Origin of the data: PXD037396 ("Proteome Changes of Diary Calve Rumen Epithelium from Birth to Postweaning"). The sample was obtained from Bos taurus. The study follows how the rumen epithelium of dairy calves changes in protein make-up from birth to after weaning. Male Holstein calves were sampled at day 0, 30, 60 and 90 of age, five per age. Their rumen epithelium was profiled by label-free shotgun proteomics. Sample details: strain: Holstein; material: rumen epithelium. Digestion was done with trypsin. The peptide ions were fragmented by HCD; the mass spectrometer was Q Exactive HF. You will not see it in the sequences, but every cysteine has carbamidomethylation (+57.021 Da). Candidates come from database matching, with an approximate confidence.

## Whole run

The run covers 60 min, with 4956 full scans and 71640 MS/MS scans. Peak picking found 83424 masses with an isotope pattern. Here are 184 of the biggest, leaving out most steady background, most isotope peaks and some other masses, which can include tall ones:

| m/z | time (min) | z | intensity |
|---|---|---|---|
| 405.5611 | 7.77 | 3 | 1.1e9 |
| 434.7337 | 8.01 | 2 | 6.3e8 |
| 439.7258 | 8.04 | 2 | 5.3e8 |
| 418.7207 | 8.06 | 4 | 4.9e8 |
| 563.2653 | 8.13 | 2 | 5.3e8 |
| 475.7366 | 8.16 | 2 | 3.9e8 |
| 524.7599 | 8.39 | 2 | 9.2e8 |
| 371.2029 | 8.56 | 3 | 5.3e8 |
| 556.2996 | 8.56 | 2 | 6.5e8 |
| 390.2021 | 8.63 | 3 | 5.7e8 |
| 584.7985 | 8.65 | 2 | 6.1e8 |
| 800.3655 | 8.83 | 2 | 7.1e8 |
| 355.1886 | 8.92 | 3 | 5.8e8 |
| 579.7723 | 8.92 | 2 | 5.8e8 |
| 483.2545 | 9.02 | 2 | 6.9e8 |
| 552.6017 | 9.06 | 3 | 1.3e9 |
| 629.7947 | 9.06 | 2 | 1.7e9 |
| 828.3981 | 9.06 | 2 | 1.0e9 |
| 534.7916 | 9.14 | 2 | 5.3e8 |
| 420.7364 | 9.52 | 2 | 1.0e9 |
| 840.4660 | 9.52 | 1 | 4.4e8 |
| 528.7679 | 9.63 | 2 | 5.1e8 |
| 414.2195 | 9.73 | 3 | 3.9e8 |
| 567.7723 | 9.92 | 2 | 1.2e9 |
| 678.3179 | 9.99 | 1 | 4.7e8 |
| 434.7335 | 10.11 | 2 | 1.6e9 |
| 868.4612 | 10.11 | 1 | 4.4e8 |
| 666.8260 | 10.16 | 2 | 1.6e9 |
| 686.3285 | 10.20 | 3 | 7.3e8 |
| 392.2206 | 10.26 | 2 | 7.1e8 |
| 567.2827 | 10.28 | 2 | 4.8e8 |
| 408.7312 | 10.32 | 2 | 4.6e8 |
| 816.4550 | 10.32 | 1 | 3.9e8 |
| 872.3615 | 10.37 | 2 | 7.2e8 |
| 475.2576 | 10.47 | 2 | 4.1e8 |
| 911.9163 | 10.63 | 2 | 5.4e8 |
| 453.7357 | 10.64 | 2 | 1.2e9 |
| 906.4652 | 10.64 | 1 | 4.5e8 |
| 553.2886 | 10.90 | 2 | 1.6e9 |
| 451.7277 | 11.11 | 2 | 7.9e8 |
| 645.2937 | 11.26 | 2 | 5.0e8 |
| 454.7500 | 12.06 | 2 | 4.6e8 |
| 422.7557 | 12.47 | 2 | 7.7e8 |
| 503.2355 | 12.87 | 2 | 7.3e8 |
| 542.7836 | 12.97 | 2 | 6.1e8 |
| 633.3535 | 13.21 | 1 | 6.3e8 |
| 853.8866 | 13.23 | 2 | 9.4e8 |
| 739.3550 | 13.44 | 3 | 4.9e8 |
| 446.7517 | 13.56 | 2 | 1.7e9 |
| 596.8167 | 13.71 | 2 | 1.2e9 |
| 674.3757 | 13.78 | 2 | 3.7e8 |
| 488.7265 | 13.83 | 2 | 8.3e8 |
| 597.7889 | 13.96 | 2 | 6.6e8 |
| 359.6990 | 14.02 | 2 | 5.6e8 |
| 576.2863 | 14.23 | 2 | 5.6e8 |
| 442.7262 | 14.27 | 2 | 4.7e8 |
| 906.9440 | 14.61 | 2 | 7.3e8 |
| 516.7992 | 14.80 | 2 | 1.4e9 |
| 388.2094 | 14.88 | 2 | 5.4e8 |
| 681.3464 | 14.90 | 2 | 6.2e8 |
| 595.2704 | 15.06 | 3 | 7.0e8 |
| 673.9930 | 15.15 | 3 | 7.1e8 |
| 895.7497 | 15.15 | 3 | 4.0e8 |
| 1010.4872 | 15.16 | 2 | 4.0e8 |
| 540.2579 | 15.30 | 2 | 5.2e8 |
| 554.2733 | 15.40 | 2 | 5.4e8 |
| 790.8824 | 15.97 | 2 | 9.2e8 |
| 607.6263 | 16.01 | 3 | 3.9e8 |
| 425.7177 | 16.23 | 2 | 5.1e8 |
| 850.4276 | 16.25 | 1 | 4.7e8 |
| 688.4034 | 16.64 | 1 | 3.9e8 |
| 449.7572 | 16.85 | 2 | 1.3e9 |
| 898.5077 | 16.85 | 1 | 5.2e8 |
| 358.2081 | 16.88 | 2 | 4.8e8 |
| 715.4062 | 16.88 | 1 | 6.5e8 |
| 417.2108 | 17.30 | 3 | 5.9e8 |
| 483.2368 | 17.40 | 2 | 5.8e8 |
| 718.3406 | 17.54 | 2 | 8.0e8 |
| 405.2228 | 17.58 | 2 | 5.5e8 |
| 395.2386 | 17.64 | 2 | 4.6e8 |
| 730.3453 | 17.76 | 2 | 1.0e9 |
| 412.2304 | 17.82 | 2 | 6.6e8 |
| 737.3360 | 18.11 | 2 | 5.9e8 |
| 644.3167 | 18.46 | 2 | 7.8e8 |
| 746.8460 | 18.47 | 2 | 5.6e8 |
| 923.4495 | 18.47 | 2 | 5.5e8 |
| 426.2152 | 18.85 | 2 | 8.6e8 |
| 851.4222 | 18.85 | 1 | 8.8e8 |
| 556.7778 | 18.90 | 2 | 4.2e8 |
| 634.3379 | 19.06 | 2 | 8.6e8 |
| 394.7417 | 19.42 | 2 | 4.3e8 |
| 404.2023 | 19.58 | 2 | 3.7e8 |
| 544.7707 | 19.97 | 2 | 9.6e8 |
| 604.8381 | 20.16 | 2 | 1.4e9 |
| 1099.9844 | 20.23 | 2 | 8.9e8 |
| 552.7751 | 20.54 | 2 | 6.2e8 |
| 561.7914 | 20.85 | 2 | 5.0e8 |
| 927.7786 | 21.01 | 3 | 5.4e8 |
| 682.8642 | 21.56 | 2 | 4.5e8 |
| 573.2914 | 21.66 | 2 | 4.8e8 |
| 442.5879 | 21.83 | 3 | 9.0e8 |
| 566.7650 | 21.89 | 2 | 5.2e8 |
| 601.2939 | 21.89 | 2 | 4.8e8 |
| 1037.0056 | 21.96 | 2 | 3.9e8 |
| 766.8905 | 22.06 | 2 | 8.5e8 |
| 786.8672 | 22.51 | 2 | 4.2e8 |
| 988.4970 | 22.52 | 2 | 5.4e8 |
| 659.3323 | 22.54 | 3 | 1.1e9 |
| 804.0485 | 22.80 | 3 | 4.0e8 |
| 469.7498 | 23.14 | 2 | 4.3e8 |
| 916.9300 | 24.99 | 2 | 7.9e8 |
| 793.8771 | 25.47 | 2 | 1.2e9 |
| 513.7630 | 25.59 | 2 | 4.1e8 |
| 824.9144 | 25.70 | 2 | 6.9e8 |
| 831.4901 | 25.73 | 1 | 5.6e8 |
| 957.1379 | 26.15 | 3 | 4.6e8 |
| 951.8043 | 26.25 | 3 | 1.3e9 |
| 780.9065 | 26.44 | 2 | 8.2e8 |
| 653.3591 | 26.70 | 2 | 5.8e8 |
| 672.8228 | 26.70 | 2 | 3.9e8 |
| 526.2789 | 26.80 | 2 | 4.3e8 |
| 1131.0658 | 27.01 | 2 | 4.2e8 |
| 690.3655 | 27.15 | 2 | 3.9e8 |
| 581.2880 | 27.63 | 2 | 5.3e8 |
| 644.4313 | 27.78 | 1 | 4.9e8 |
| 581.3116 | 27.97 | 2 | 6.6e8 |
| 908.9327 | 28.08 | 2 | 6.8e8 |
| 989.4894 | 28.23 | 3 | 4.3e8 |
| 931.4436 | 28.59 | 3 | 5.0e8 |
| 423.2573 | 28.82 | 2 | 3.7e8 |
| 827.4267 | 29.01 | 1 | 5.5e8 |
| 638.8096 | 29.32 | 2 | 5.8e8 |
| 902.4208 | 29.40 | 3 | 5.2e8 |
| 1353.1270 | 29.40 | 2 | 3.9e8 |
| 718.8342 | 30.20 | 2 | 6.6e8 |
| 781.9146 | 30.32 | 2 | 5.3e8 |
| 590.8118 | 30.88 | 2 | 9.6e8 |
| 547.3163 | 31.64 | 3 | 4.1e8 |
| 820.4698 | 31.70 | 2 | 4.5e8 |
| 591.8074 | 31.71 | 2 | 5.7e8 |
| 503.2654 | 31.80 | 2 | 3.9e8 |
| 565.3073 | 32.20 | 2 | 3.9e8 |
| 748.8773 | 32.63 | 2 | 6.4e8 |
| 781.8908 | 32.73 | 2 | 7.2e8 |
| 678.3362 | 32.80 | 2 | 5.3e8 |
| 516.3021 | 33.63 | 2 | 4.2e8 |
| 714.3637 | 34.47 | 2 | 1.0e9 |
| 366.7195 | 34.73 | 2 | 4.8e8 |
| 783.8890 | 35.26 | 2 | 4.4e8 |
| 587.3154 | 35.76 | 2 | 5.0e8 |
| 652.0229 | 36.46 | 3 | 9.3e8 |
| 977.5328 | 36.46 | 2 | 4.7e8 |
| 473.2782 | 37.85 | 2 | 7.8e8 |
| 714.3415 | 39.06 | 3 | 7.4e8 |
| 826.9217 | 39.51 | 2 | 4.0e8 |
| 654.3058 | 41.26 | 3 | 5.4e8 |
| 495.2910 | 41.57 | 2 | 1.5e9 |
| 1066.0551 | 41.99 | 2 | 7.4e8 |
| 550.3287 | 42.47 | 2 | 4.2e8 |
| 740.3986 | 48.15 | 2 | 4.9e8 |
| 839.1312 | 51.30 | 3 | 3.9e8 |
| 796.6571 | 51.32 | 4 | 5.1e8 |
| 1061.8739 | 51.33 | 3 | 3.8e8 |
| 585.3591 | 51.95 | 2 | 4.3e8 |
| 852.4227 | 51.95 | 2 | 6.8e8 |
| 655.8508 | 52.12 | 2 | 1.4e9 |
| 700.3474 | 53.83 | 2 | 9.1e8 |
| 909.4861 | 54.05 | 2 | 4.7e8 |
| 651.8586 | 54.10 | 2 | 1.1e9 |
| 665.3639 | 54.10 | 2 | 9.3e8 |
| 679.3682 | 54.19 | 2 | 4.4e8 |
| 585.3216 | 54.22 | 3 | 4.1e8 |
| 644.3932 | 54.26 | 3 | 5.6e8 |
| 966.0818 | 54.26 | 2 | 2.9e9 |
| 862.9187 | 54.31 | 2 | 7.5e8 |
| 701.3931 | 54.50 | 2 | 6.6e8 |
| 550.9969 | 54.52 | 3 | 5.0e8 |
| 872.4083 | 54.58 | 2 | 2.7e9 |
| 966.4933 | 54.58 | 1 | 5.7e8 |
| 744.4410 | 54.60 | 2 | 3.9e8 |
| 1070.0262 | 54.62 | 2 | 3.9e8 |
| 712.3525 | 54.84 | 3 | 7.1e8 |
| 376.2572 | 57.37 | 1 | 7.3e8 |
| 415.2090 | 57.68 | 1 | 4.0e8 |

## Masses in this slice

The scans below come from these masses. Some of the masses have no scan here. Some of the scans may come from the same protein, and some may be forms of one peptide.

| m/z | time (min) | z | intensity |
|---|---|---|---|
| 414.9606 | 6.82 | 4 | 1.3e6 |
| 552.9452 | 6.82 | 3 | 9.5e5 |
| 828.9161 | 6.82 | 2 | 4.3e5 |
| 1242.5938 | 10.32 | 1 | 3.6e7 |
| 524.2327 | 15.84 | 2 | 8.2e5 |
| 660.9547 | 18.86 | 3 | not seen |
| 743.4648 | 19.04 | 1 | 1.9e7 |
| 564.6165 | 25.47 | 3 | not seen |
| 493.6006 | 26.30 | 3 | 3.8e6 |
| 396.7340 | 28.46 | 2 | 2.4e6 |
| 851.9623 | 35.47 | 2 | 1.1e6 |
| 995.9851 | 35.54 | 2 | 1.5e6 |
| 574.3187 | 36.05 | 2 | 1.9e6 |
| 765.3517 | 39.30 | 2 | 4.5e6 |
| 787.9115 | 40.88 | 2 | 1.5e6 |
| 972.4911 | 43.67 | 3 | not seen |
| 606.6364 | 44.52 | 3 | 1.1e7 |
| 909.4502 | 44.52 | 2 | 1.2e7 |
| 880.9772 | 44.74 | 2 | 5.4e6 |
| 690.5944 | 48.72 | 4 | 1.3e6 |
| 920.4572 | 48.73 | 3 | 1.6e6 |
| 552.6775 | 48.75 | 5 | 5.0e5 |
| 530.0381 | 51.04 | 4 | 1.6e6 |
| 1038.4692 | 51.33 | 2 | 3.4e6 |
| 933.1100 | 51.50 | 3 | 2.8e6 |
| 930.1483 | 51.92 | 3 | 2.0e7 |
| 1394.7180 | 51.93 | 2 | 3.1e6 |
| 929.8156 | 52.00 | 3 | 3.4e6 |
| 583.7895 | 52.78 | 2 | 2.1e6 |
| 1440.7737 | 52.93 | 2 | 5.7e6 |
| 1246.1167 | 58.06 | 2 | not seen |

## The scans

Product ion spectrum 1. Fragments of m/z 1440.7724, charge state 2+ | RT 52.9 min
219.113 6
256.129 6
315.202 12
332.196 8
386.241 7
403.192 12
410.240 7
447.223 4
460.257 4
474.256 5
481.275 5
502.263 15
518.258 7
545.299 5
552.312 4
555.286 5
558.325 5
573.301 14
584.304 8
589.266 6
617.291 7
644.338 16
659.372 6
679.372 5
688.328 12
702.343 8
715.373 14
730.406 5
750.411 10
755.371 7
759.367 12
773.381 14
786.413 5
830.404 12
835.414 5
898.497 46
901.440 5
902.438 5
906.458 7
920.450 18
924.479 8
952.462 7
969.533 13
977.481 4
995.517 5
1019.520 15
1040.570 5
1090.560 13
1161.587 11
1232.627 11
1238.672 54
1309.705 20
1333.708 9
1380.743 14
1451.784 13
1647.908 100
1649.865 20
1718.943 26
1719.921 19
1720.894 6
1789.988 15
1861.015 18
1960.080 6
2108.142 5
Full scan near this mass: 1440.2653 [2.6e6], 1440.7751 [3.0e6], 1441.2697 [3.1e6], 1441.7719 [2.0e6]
Ions assigned:
b2+: 219.11
internal PSA: 256.13
y3+: 315.20
b3+: 332.20
y4+: 386.24
internal PVAAA: 410.24
internal FLAD: 447.22
internal PSAFV: 502.26
b5+: 518.26
y6+: 558.33
internal PSAFVA: 573.30
y7+: 659.37
b7+: 702.34
y8+: 730.41
b8-H2O+: 755.37
b8+: 773.38
y10+: 898.50
b9-H2O+: 902.44
b9+: 920.45
y11+: 969.53
b10+: 1019.52
y12+: 1040.57
b11+: 1090.56
b12+: 1161.59
b13+: 1232.63
y14+: 1238.67
y15+: 1309.71
y16+: 1380.74
y17+: 1451.78
y19+: 1647.91
y20+: 1718.94
b19-H2O+: 1720.89
y21+: 1789.99
y22+: 1861.02
y23+: 1960.08
Proposed peptide: AFLADPSAFVAAAPVAAAPTAAPAATTAAPAK selected as M+1 (confidence 99%)

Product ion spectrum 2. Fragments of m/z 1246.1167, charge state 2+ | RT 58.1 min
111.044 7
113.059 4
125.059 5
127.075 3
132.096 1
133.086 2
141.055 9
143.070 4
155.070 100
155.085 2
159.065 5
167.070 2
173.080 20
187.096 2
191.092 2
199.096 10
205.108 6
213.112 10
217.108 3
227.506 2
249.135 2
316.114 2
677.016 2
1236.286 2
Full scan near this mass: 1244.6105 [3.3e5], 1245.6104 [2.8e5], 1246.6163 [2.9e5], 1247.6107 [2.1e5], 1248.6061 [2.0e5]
Ions assigned: no assignments
Proposed peptide: unknown

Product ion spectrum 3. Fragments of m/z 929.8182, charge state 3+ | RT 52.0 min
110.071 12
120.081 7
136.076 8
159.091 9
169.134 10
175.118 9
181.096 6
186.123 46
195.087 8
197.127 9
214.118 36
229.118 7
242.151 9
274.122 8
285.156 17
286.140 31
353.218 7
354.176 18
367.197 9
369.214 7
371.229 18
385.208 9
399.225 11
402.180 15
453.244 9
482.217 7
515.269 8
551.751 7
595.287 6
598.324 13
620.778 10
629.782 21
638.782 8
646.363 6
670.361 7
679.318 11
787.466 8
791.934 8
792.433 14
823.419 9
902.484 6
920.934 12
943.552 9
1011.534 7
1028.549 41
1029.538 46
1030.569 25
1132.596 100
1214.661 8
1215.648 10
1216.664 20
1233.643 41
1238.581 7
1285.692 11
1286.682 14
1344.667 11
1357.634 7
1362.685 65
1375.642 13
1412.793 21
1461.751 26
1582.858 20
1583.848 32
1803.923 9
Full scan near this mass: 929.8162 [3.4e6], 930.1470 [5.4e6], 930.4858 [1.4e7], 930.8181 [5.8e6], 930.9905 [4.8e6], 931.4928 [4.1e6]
Ions assigned:
immonium H: 110.07
immonium Y: 136.08
a2+: 186.12
b2+: 214.12
b3+: 285.16
b4-H2O+: 354.18
y3+: 367.20
internal PTVA: 369.21
internal CLQ: 402.18
b5-H2O+: 453.24
y15++: 791.93
y15++ isotope: 792.43
y9-NH3+: 1011.53
y9+: 1028.55
y11+: 1214.66
y12+: 1285.69
y15+: 1582.86
y15+ isotope: 1583.85
Proposed peptide: NVASVCLQIGYPTVASVPHSIINGYK (confidence 90%)

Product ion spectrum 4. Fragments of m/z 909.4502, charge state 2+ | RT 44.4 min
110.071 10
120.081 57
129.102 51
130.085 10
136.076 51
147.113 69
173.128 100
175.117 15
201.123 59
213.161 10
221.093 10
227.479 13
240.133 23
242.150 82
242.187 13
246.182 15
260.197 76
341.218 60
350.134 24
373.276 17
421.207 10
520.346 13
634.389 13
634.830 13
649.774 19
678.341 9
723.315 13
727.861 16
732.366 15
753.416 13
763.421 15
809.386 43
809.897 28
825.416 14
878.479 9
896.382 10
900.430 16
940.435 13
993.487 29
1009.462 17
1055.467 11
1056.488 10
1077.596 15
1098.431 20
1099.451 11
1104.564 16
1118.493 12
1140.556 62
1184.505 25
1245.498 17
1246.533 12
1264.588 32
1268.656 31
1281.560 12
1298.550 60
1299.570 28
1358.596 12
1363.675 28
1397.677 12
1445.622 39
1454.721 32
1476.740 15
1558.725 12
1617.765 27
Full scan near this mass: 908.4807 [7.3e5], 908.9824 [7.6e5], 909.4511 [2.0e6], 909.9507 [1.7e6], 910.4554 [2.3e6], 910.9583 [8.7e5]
Ions assigned:
immonium F: 120.08
y1-H2O+: 129.10
y1-NH3+: 130.09
immonium Y: 136.08
y1+: 147.11
a2+: 173.13
b2+: 201.12
internal YG: 221.09
y2-H2O+: 242.19
y2+: 260.20
internal YGE: 350.13
y3+: 373.28
b4+: 421.21
y4+: 520.35
y5+: 634.39
y10++: 634.83
b11++: 649.77
b6+: 678.34
b12++: 723.32
y12++: 727.86
y6+: 763.42
y13++: 809.39
b7+: 825.42
y7+: 878.48
prec-H2O++: 900.43
b8+: 940.44
y8+: 993.49
b9+: 1055.47
y9+: 1140.56
b10+: 1184.51
y10+: 1268.66
b11+: 1298.55
y11+: 1397.68
b12+: 1445.62
y12+: 1454.72
b13+: 1558.73
y13+: 1617.77
Proposed peptide: SIYGEKFDDENFILK (confidence 99%)

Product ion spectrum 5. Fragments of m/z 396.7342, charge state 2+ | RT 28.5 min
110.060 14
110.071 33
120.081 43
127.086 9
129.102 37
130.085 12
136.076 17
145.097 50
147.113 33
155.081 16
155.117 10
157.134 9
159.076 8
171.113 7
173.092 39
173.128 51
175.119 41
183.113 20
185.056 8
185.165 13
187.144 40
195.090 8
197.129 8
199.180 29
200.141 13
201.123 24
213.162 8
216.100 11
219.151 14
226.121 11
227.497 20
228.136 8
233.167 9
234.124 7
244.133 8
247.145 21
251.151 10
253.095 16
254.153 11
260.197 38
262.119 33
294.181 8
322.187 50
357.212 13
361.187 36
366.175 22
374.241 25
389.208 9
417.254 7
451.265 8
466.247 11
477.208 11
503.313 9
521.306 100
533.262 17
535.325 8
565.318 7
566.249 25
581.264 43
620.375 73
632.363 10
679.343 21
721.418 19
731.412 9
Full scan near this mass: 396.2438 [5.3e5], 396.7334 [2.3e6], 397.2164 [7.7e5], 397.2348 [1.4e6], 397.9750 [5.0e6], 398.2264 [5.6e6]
Ions assigned:
immonium F: 120.08
y1-H2O+: 129.10
y1-NH3+: 130.09
a2+: 145.10
y1+: 147.11
b2-H2O+: 155.08
b2+: 173.09
b3-H2O+: 254.15
y2+: 260.20
y3-NH3+: 357.21
internal VFN: 361.19
y3+: 374.24
y4+: 521.31
b5+: 533.26
y5+: 620.38
y6+: 721.42
Proposed peptide: ATVFNLK (confidence 99%)

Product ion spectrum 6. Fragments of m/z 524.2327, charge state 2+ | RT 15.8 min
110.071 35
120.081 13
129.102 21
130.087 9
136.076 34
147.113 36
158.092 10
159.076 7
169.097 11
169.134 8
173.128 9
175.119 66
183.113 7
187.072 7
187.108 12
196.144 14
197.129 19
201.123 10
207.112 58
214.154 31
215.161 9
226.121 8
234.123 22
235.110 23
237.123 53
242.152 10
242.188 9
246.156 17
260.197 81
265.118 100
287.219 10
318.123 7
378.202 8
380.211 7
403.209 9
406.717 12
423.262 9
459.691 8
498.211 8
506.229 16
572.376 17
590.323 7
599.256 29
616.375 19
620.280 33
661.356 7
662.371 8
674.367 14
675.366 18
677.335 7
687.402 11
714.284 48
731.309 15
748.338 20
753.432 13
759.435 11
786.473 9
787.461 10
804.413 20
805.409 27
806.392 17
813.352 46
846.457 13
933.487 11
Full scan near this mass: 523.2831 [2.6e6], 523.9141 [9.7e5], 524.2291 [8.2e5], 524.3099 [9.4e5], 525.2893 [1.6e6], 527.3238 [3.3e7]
Ions assigned:
immonium Y: 136.08
y1-NH3+: 158.09
y1+: 175.12
a2+: 207.11
b2+: 235.11
y2-NH3+: 318.12
y3+: 498.21
y4+: 599.26
y5+: 714.28
y6+: 813.35
Proposed peptide: AYVDTYCR (confidence 99%)

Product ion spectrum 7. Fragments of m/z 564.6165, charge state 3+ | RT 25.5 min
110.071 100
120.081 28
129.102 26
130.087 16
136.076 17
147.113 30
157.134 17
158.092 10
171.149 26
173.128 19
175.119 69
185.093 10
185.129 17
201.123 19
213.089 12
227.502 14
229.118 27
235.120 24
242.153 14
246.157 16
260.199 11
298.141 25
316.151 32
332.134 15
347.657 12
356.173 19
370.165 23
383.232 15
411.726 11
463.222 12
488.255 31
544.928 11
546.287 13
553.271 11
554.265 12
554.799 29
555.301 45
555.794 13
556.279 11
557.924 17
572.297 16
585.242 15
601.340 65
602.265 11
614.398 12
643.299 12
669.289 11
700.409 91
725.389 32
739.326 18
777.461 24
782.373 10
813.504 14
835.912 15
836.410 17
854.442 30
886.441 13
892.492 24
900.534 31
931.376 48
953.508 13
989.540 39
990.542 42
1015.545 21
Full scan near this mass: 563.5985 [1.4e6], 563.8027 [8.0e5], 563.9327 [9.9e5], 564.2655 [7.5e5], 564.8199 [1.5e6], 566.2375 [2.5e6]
Ions assigned:
immonium H: 110.07
b3-H2O++: 120.08
y1-H2O+: 129.10
y1-NH3+: 130.09
y1+: 147.11
y2+: 260.20
b7++: 370.17
b9++: 463.22
b6-NH3+: 585.24
b6+: 602.27
b13++: 643.30
b7+: 739.33
y15++: 782.37
y8+: 854.44
y9+: 953.51
Proposed peptide: KGACANHVSTMAGFLK (confidence 99%)

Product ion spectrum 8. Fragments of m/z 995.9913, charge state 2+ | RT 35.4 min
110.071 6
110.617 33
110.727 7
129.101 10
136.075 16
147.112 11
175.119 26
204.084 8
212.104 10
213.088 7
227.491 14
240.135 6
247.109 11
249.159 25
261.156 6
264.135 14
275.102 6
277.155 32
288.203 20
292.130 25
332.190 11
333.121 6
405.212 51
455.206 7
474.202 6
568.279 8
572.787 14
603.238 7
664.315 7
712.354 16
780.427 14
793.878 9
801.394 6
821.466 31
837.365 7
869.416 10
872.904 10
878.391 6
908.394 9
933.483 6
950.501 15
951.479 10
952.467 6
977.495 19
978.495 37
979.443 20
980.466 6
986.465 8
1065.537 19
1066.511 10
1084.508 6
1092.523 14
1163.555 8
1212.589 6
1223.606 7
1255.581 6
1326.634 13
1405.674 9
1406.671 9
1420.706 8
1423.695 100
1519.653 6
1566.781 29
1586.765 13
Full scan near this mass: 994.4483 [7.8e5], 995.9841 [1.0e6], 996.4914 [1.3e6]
Ions assigned:
immonium H: 110.07
y1-H2O+: 129.10
immonium Y: 136.08
y1+: 147.11
internal PN: 212.10
a2+: 249.16
y2+: 261.16
internal YQ-CO: 264.14
b2+: 277.16
internal YQ: 292.13
y3+: 332.19
b3+: 405.21
internal PNFD: 474.20
b4+: 568.28
internal PNFDE: 603.24
y13++: 712.35
y14++: 793.88
y8+: 821.47
y9-NH3+: 933.48
y9+: 950.50
y10+: 1065.54
y11+: 1212.59
y12+: 1326.63
y13-H2O+: 1405.67
y13-NH3+: 1406.67
y13+: 1423.70
y14+: 1586.77
Proposed peptide: LYQYPNFDEPHAALANK (confidence 99%)

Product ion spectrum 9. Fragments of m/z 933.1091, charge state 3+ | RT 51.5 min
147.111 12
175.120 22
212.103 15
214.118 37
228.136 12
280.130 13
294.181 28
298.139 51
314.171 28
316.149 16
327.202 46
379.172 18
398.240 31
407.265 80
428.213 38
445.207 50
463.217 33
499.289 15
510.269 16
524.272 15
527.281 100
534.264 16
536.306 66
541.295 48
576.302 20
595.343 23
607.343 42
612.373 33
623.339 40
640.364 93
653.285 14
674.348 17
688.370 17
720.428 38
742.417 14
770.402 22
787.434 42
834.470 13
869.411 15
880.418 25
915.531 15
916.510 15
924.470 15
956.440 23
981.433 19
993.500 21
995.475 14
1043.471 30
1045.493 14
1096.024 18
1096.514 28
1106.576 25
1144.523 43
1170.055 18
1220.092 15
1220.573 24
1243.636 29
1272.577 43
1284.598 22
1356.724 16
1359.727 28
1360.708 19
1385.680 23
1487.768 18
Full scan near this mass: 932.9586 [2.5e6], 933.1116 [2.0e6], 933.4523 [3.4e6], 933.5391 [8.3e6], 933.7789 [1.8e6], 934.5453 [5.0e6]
Ions assigned: no assignments
Proposed peptide: no peptide assigned

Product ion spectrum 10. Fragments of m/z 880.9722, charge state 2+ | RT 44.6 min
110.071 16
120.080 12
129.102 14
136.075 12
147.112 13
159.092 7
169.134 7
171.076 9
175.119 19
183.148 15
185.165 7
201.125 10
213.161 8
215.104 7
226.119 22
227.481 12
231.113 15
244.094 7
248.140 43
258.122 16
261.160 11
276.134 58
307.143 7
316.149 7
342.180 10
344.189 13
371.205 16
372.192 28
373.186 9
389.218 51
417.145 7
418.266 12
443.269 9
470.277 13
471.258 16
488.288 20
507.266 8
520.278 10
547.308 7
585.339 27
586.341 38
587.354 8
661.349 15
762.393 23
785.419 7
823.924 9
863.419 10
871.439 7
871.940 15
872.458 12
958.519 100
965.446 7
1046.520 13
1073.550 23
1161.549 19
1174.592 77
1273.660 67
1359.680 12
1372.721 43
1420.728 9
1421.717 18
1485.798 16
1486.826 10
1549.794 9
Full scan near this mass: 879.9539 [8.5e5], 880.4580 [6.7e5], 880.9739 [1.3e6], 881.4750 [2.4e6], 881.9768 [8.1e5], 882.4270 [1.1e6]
Ions assigned:
immonium F: 120.08
y1-H2O+: 129.10
y1+: 147.11
internal IV-CO: 185.17
internal VT: 201.13
internal IV: 213.16
internal NE: 244.09
a2+: 248.14
b2-H2O+: 258.12
internal FI: 261.16
b2+: 276.13
internal VTD: 316.15
b3-H2O+: 371.21
b3-NH3+: 372.19
b3+: 389.22
y4+: 418.27
b4-H2O+: 470.28
b4-NH3+: 471.26
b4+: 488.29
y5+: 547.31
b5+: 587.35
y6+: 661.35
y7+: 762.39
b7-H2O+: 785.42
prec-NH3++: 872.46
y9+: 958.52
y10+: 1073.55
y11+: 1174.59
y12+: 1273.66
y13+: 1372.72
Proposed peptide: QFIVVTDPVTNEGTLK (confidence 99%)

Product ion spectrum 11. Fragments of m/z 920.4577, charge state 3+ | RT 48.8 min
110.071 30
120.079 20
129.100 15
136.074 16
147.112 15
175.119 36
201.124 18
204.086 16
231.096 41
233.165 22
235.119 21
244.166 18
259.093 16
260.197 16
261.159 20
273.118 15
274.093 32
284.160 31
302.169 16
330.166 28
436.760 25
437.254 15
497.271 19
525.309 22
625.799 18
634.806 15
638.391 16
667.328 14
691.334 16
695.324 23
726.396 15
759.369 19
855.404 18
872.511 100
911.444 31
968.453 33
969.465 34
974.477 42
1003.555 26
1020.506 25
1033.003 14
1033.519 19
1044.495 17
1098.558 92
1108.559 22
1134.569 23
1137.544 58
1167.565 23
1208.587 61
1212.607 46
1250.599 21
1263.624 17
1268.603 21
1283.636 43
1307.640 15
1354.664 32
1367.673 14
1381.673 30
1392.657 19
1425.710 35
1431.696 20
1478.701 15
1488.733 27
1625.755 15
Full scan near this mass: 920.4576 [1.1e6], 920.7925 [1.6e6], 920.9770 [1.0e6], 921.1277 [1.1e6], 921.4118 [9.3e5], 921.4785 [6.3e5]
Ions assigned:
immonium H: 110.07
immonium F: 120.08
y1-H2O+: 129.10
y1+: 147.11
b2+: 231.10
y2+: 260.20
a3+: 302.17
b3+: 330.17
y7++: 436.76
y4+: 525.31
b11-H2O++: 625.80
b11++: 634.81
y5+: 638.39
b6+: 695.32
internal PHIQHL: 726.40
y7+: 872.51
y15-NH3++: 911.44
y8+: 1003.56
b9+: 1020.51
y17++: 1033.00
y9+: 1134.57
b10+: 1167.57
b21++: 1250.60
y10+: 1263.62
b11+: 1268.60
b12+: 1367.67
y11+: 1392.66
b13-H2O+: 1478.70
b14+: 1625.76
Proposed peptide: TEVVEHPEVFTVEEMMPHIQHLK (confidence 99%)
Probably co-isolated: TSILAAANPIESQWNPK (2+, m/z 920.48): y2+ 244.17, y6+ 759.37, y11+ 1283.64, y12+ 1354.66, y13+ 1425.71

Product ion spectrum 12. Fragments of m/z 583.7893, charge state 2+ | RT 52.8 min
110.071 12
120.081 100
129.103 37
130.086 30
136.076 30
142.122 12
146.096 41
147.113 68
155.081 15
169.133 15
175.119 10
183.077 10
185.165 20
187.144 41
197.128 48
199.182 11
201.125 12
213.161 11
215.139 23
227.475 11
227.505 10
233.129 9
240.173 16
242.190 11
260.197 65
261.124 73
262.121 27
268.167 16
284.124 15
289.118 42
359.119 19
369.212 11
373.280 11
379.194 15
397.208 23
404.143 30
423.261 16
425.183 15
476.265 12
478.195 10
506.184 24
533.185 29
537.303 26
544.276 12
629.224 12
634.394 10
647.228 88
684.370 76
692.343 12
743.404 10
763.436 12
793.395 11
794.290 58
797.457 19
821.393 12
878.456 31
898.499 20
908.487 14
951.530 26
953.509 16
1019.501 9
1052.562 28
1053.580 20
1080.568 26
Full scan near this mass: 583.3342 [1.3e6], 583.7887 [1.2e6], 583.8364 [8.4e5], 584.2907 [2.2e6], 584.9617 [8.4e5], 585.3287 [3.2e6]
Against scan 4, this peptide measures about 651.32 Da lighter. Recurring here: scan 4's y1+, y2+, y3+, y5+ and y6+. Moved by the same mass: scan 4's b8+ to 289.12 (b2+ here), b9+ to 404.14 (b3+ here), b10+ to 533.19 (b4+ here), b11+ to 647.23 (b5+ here), b12+ to 794.29 (b6+ here).
Ions assigned:
immonium F: 120.08
y1-H2O+: 129.10
y1-NH3+: 130.09
a1+: 146.10
y1+: 147.11
y2+: 260.20
a2+: 261.12
b2+: 289.12
internal DEN: 359.12
y3+: 373.28
b3+: 404.14
internal DENF: 506.18
b4+: 533.19
b5-H2O+: 629.22
y5+: 634.39
b5+: 647.23
y6+: 763.44
b6+: 794.29
y7+: 878.46
Proposed peptide: [Delta:H(2)C(2)]-FDDENFILK (confidence 80%)

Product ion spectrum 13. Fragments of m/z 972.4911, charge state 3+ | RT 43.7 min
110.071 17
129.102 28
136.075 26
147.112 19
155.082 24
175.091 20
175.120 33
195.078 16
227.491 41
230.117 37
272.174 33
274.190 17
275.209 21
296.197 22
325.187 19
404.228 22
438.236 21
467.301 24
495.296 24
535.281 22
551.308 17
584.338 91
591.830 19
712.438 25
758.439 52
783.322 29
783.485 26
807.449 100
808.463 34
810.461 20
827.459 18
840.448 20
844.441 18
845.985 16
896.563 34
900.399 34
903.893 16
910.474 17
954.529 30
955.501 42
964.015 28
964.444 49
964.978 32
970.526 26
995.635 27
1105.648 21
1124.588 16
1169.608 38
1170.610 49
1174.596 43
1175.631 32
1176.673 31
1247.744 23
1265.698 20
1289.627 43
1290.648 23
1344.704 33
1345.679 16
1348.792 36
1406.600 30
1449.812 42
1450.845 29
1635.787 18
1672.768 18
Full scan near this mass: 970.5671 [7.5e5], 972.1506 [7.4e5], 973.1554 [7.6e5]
Ions assigned:
immonium H: 110.07
immonium Y: 136.08
y1+: 175.12
b2+: 230.12
y2+: 274.19
y7++: 404.23
b9++: 535.28
b10++: 591.83
y7+: 807.45
b17-NH3++: 964.98
y8+: 970.53
y10+: 1174.60
Proposed peptide: TQPLQHHNLLVCSVNGFYPGHIEVR (confidence 90%)

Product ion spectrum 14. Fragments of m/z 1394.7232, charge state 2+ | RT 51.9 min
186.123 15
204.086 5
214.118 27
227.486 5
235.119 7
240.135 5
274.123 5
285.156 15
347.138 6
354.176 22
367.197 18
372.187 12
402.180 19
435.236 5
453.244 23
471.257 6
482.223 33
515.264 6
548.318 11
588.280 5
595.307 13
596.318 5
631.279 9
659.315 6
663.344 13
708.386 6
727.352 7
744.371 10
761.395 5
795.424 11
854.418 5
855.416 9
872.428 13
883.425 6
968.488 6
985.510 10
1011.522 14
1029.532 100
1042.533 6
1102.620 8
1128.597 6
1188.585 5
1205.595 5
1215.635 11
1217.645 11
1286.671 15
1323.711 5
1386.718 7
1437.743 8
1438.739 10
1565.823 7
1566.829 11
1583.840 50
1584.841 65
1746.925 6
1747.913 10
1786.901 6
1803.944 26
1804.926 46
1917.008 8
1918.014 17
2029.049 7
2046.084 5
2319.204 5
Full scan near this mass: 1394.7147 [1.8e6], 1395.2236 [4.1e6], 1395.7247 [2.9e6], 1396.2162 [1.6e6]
Compared with scan 3, this peptide measures about 1.00 Da heavier. Recurring here: that scan's b2+, b3+ and y3+. Moved by the same mass: scan 3's y9+ to 1029.53, y11+ to 1215.64, y12+ to 1286.67, y15+ to 1583.84.
Ions assigned:
a2+: 186.12
b2+: 214.12
internal PH: 235.12
internal CL: 274.12
b3+: 285.16
internal SVC: 347.14
b4-H2O+: 354.18
y3+: 367.20
b4+: 372.19
internal CLQ: 402.18
internal PHSI: 435.24
b5-H2O+: 453.24
b5+: 471.26
y4+: 482.22
internal CLQI: 515.26
internal PHSII: 548.32
y5+: 595.31
b6+: 631.28
internal PHSIIN[Deamidated]: 663.34
y6+: 708.39
b7+: 744.37
y7+: 795.42
b8-H2O+: 854.42
b8+: 872.43
b9-NH3+: 968.49
b9+: 985.51
y9-H2O+: 1011.52
y9+: 1029.53
b10+: 1042.53
y10+: 1128.60
b11+: 1205.60
y11+: 1215.64
y12+: 1286.67
y15-H2O+: 1565.82
y15-H2O+ isotope: 1566.83
y15+: 1583.84
y15+ isotope: 1584.84
y17-NH3+: 1786.90
y18+: 1917.01
y18+ isotope: 1918.01
Proposed peptide: NVASVCLQIGYPTVASVPHSIIN[Deamidated]GYK (confidence 99%)

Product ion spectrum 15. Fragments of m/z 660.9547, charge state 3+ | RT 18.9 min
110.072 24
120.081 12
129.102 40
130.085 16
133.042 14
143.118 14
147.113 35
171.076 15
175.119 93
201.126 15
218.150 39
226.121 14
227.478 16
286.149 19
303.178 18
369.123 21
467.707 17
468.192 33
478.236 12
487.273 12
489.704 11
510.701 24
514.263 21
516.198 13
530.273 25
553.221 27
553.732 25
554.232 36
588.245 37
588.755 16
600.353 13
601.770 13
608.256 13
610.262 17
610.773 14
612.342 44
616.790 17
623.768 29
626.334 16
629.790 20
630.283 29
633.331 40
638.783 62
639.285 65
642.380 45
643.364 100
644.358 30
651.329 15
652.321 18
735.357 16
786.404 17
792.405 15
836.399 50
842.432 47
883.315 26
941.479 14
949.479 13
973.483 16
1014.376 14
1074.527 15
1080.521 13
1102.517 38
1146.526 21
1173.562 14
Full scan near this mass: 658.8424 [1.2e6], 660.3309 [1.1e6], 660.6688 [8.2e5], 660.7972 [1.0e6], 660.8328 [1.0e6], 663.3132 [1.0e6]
Ions assigned:
y1-H2O+: 129.10
y1-NH3+: 130.09
immonium C(cam): 133.04
y1+: 147.11
b2+: 226.12
b3-NH3+: 369.12
y6+: 735.36
y7+: 836.40
b8-H2O+: 883.32
y8+: 949.48
b9-H2O+: 1014.38
y9+: 1080.52
Proposed peptide: QPCPSESDMITEEDKSK (confidence 90%)

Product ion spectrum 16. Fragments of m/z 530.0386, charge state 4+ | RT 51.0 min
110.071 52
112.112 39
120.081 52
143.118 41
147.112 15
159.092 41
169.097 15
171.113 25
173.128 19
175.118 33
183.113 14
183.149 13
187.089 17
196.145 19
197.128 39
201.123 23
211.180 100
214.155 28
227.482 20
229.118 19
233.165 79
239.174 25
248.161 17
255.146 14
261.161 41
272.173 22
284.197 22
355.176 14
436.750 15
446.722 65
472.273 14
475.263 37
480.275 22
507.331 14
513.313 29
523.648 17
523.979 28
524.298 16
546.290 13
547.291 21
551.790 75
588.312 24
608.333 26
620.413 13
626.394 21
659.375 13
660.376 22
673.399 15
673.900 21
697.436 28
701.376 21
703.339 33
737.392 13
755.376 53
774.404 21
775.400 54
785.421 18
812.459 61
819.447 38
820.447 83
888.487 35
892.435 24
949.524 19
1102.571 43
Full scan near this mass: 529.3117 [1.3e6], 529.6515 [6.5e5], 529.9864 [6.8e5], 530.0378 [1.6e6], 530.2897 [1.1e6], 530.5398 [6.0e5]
Ions assigned:
immonium H: 110.07
immonium F: 120.08
immonium W: 159.09
y1+: 175.12
a2+: 233.17
b2+: 261.16
internal PAW: 355.18
y8++: 446.72
y10++: 551.79
y11++: 608.33
y12++: 701.38
y7+: 755.38
y14++: 785.42
y8+: 892.44
y10+: 1102.57
Proposed peptide: LFLSSPAWLPLHGVEHSAR (confidence 90%)
Probably co-isolated: QLGLLLHDAIQIPR (3+, m/z 529.65): y2+ 272.17, y4+ 513.31, y5+ 626.39, y6+ 697.44, y7+ 812.46, y8+ 949.52

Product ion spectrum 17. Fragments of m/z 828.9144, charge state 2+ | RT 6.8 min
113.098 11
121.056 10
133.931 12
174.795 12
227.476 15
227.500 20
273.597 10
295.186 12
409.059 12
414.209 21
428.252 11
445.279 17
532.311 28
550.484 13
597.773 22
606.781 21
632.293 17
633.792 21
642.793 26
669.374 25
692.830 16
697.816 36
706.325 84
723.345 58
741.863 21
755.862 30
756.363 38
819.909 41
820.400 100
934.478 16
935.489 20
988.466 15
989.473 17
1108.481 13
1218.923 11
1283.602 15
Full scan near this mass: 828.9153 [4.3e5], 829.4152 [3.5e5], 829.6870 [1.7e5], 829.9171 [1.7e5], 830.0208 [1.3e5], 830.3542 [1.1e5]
Ions assigned:
b3+: 414.21
y4-NH3+: 428.25
y4+: 445.28
y5+: 532.31
b10-H2O++: 597.77
b10++: 606.78
b11-NH3++: 633.79
y6+: 669.37
b12-NH3++: 697.82
b12++: 706.33
b6+: 723.35
b13++: 755.86
y13-NH3++: 756.36
prec-H2O++: 819.91
prec-NH3++: 820.40
y8+: 934.48
b8+: 988.47
b8+ isotope: 989.47
b9-NH3+: 1108.48
b11+: 1283.60
Proposed peptide: QERPPDHQHSAQVK (confidence 99%)

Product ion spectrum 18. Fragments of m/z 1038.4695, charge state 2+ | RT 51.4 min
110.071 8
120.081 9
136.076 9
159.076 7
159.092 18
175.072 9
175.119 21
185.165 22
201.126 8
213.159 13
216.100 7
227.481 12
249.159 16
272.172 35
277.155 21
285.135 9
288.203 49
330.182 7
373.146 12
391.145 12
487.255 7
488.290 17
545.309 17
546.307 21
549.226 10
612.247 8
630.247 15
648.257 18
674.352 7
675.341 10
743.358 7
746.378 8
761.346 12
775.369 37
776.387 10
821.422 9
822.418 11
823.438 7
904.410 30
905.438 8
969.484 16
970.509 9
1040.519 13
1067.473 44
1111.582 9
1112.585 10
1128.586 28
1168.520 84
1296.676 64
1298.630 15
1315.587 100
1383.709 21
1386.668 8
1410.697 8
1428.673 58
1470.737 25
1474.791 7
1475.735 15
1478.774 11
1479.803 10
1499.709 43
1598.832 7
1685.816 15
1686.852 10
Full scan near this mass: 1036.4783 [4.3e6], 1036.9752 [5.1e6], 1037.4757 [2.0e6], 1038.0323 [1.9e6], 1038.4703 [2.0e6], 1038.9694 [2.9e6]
Ions assigned:
immonium F: 120.08
immonium Y: 136.08
immonium W: 159.09
b2+: 175.07
y1+: 175.12
y2+: 288.20
internal GNSN: 373.15
b4+: 391.15
b6-H2O+: 630.25
b6+: 648.26
b7+: 761.35
y7+: 775.37
y8+: 904.41
y9+: 1067.47
y10+: 1168.52
y11+: 1315.59
y12+: 1428.67
y13+: 1499.71
Proposed peptide: SSTDWALFTYEGNSNDIR (confidence 99%)
Probably co-isolated: YLLSQSSPAPLTAAEEELR (2+, m/z 1038.04): b2+ 277.16, y10+ 1128.59, y12+ 1296.68, y13+ 1383.71, y14+ 1470.74

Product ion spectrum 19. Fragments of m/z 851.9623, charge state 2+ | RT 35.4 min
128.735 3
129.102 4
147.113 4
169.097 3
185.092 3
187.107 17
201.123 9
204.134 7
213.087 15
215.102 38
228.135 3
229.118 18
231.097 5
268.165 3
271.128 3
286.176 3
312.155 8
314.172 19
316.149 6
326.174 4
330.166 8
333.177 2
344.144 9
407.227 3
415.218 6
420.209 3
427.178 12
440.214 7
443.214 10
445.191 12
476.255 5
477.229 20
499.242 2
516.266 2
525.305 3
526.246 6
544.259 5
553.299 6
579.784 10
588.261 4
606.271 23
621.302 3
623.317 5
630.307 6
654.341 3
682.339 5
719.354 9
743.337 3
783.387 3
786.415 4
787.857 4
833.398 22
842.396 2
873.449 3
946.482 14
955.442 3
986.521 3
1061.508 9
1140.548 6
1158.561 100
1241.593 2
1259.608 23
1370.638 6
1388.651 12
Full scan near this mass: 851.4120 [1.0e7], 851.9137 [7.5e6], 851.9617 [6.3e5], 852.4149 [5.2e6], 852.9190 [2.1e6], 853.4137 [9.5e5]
Ions assigned:
y1-H2O+: 129.10
y1+: 147.11
y3+: 407.23
y7+: 786.42
y8+: 873.45
y9+: 986.52
Proposed peptide: KINDFVLSPGPQPYK (confidence 90%)
Probably co-isolated: VDVETPDINIEGSEGK (2+, m/z 851.41): y2+ 204.13, b2+ 215.10, b3+ 314.17, y3+ 333.18, y4+ 420.21, b4+ 443.21, y5+ 477.23, b5+ 544.26, y6+ 606.27, y7+ 719.35, y8+ 833.40, y9+ 946.48, y10+ 1061.51, y11+ 1158.56, y12+ 1259.61, y13+ 1388.65

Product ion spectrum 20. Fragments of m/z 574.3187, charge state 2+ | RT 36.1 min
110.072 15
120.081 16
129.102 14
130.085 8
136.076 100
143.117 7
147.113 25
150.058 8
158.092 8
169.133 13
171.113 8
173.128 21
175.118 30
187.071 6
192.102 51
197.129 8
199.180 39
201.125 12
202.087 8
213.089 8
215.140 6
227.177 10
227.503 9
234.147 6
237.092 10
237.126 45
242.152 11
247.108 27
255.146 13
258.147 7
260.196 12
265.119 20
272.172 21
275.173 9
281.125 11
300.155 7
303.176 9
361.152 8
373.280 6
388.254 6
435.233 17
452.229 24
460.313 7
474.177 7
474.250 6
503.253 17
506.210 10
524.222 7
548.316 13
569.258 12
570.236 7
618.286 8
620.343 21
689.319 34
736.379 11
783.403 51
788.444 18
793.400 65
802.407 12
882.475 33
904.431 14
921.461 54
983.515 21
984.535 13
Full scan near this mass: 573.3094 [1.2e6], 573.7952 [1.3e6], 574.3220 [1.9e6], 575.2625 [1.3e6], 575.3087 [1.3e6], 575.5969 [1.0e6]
Ions assigned:
immonium Y: 136.08
y1-NH3+: 158.09
y1+: 175.12
a2+: 199.18
b2+: 227.18
y2-NH3+: 255.15
y2+: 272.17
y3+: 435.23
y4+: 548.32
y6+: 736.38
y7+: 793.40
y8-NH3+: 904.43
y8+: 921.46
Proposed peptide: LLQGGMLYPR (confidence 99%)

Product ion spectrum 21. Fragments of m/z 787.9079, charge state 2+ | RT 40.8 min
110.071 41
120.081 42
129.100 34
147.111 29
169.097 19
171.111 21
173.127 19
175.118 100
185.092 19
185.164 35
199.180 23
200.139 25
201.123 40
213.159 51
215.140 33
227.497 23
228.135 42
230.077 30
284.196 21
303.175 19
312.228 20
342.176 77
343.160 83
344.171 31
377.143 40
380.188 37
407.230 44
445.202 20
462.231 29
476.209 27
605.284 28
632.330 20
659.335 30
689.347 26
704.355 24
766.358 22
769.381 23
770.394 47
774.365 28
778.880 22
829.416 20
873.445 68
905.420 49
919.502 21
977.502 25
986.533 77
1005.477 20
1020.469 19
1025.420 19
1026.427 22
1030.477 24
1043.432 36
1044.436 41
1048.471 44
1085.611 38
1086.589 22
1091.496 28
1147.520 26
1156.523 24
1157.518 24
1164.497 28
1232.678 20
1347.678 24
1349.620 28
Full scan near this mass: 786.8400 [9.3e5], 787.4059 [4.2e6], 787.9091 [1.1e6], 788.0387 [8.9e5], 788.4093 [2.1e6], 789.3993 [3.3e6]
Compared with scan 19, the neutral mass is about 128.11 Da lighter. The peaks in common include scan 19's y1+, y3+, y8+ and y9+.
Ions assigned:
immonium F: 120.08
y1+: 147.11
a2+: 200.14
b2+: 228.14
b3+: 343.16
internal NDF: 377.14
y3+: 407.23
y5+: 632.33
y7-NH3+: 769.38
y8+: 873.45
y9+: 986.53
y10+: 1085.61
y11+: 1232.68
y12+: 1347.68
Proposed peptide: INDFVLSPGPQPYK (confidence 90%)

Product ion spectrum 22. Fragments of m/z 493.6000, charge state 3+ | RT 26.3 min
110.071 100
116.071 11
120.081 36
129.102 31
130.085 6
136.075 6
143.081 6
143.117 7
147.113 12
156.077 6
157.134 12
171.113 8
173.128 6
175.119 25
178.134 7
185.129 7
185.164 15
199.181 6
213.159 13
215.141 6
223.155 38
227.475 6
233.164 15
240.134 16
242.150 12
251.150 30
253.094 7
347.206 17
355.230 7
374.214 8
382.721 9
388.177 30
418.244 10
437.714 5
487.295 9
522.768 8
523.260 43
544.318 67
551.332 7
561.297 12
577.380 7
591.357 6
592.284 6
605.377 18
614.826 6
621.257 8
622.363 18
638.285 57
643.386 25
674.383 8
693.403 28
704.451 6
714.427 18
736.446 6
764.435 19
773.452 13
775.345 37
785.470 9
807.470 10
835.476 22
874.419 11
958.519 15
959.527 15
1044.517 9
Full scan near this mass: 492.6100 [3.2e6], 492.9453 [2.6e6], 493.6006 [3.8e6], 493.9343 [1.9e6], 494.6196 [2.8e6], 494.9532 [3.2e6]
Ions assigned:
immonium H: 110.07
immonium Y: 136.08
internal IG-CO: 143.12
internal LA-CO: 157.13
internal IG: 171.11
y1+: 175.12
internal LA: 185.13
internal LV-CO: 185.16
internal LV: 213.16
a2+: 223.16
internal AIG: 242.15
b2+: 251.15
internal HN[Deamidated]: 253.09
y6++: 388.18
y7++: 437.71
y9++: 522.77
y4+: 523.26
a6+: 577.38
b6+: 605.38
y11++: 614.83
y5-NH3+: 621.26
y5+: 638.29
b7+: 704.45
y6+: 775.35
y7+: 874.42
y9+: 1044.52
Proposed peptide: HLAIGLVHN[Deamidated]GQYR (confidence 99%)

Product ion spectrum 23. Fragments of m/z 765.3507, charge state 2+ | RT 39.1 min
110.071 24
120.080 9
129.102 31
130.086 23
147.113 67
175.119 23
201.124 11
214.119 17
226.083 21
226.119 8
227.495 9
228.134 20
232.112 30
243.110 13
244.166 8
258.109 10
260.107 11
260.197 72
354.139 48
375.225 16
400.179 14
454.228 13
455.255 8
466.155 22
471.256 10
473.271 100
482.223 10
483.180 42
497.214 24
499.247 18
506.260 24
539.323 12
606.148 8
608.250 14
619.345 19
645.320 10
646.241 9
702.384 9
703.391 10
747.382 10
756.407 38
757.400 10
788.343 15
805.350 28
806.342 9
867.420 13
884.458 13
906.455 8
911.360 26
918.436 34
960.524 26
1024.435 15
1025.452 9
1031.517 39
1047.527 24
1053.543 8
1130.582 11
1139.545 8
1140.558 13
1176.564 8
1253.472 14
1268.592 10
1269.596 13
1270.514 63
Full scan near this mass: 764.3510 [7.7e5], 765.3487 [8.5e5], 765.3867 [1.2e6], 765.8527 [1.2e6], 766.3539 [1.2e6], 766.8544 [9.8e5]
Ions assigned:
immonium H: 110.07
y1-H2O+: 129.10
y1-NH3+: 130.09
y1+: 147.11
b2+: 226.08
internal NQ: 243.11
internal QE: 258.11
y2+: 260.20
b3+: 354.14
y3+: 375.23
b4-NH3+: 466.16
b4+: 483.18
internal HLMD: 497.21
y4+: 506.26
y5+: 619.35
b5+: 646.24
y6+: 756.41
y7-NH3+: 867.42
y7+: 884.46
b7+: 911.36
b8+: 1024.44
y8+: 1047.53
y9+: 1176.56
b10-NH3+: 1253.47
b10+: 1270.51
Proposed peptide: [Gln->pyro-Glu]-QNQEYQHLMDIK (confidence 99%)
Probably co-isolated: GDINVLLCGDPGTAK (2+, m/z 765.39): b4+ 400.18, y5+ 473.27, b5+ 499.25, y7+ 645.32, y8+ 805.35, y9+ 918.44, y10+ 1031.52, y11+ 1130.58

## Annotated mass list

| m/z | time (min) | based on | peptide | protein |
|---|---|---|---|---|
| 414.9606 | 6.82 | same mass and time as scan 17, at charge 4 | QERPPDHQHSAQVK | ESYT2 |
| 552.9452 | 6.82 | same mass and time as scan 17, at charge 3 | QERPPDHQHSAQVK | ESYT2 |
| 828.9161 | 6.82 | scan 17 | QERPPDHQHSAQVK | ESYT2 |
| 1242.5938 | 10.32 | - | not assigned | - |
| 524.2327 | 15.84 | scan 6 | AYVDTYCR | a variant or close relative of BoLA-DRB3 |
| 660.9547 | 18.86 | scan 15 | QPCPSESDMITEEDKSK | PSIP1 |
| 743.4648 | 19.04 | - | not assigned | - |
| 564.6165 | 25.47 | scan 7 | KGACANHVSTMAGFLK | DBNL |
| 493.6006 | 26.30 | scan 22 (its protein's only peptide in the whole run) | HLAIGLVHN[Deamidated]GQYR | C1QTNF7 (rests on one peptide) |
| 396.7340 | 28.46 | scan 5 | ATVFNLK | EIF2A |
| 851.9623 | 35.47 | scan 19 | KINDFVLSPGPQPYK | EIF2A |
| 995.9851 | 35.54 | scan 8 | LYQYPNFDEPHAALANK | EIF2A |
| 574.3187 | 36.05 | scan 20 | LLQGGMLYPR | GUSB |
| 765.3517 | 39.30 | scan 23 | [Gln->pyro-Glu]-QNQEYQHLMDIK | KRT19 (or a close relative) |
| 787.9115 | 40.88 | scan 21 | INDFVLSPGPQPYK | EIF2A |
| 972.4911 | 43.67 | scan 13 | TQPLQHHNLLVCSVNGFYPGHIEVR | BoLA-DRB3 |
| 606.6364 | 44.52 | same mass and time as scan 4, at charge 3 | SIYGEKFDDENFILK | PPIA |
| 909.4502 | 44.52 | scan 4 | SIYGEKFDDENFILK | PPIA |
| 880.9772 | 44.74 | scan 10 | QFIVVTDPVTNEGTLK | CDH1 |
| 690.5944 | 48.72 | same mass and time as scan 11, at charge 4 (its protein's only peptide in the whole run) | TEVVEHPEVFTVEEMMPHIQHLK | PRORSD1 (rests on one peptide) |
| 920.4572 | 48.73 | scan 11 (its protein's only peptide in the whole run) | TEVVEHPEVFTVEEMMPHIQHLK | PRORSD1 (rests on one peptide) |
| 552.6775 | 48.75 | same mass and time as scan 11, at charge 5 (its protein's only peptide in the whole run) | TEVVEHPEVFTVEEMMPHIQHLK | PRORSD1 (rests on one peptide) |
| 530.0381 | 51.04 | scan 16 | LFLSSPAWLPLHGVEHSAR | SKIC2 |
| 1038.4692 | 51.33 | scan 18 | SSTDWALFTYEGNSNDIR | DBNL |
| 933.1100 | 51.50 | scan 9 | not assigned | - |
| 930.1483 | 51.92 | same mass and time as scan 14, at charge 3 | NVASVCLQIGYPTVASVPHSIIN[Deamidated]GYK | RPLP0 |
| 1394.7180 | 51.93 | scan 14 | NVASVCLQIGYPTVASVPHSIIN[Deamidated]GYK | RPLP0 |
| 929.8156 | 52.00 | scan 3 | NVASVCLQIGYPTVASVPHSIINGYK | RPLP0 |
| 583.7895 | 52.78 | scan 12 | [Delta:H(2)C(2)]-FDDENFILK (uncertain) | PPIA (or a close relative), if the peptide is right |
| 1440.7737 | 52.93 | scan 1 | AFLADPSAFVAAAPVAAAPTAAPAATTAAPAK selected as M+1 | a variant or close relative of RPLP0 |
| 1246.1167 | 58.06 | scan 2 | not assigned | - |

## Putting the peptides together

- Scans 1, 3 and 14: 2 peptides of Large ribosomal subunit protein uL10 (RPLP0, Q95140) or of its close relatives.
- Scans 5, 8, 19 and 21: 4 peptides of Eukaryotic translation initiation factor 2A (EIF2A, A0AAA9SB04). These scans cover residues 169-183, 200-216 and 299-305 of its 613 residues.
- Scans 6 and 13: 2 peptides of MHC class II antigen (BoLA-DRB3, Q8MGW7) or of its close relatives.
- Scans 7 and 18: 2 peptides of Drebrin-like protein (DBNL, A6H7G2). These scans cover residues 24-41 and 94-109 of its 423 residues.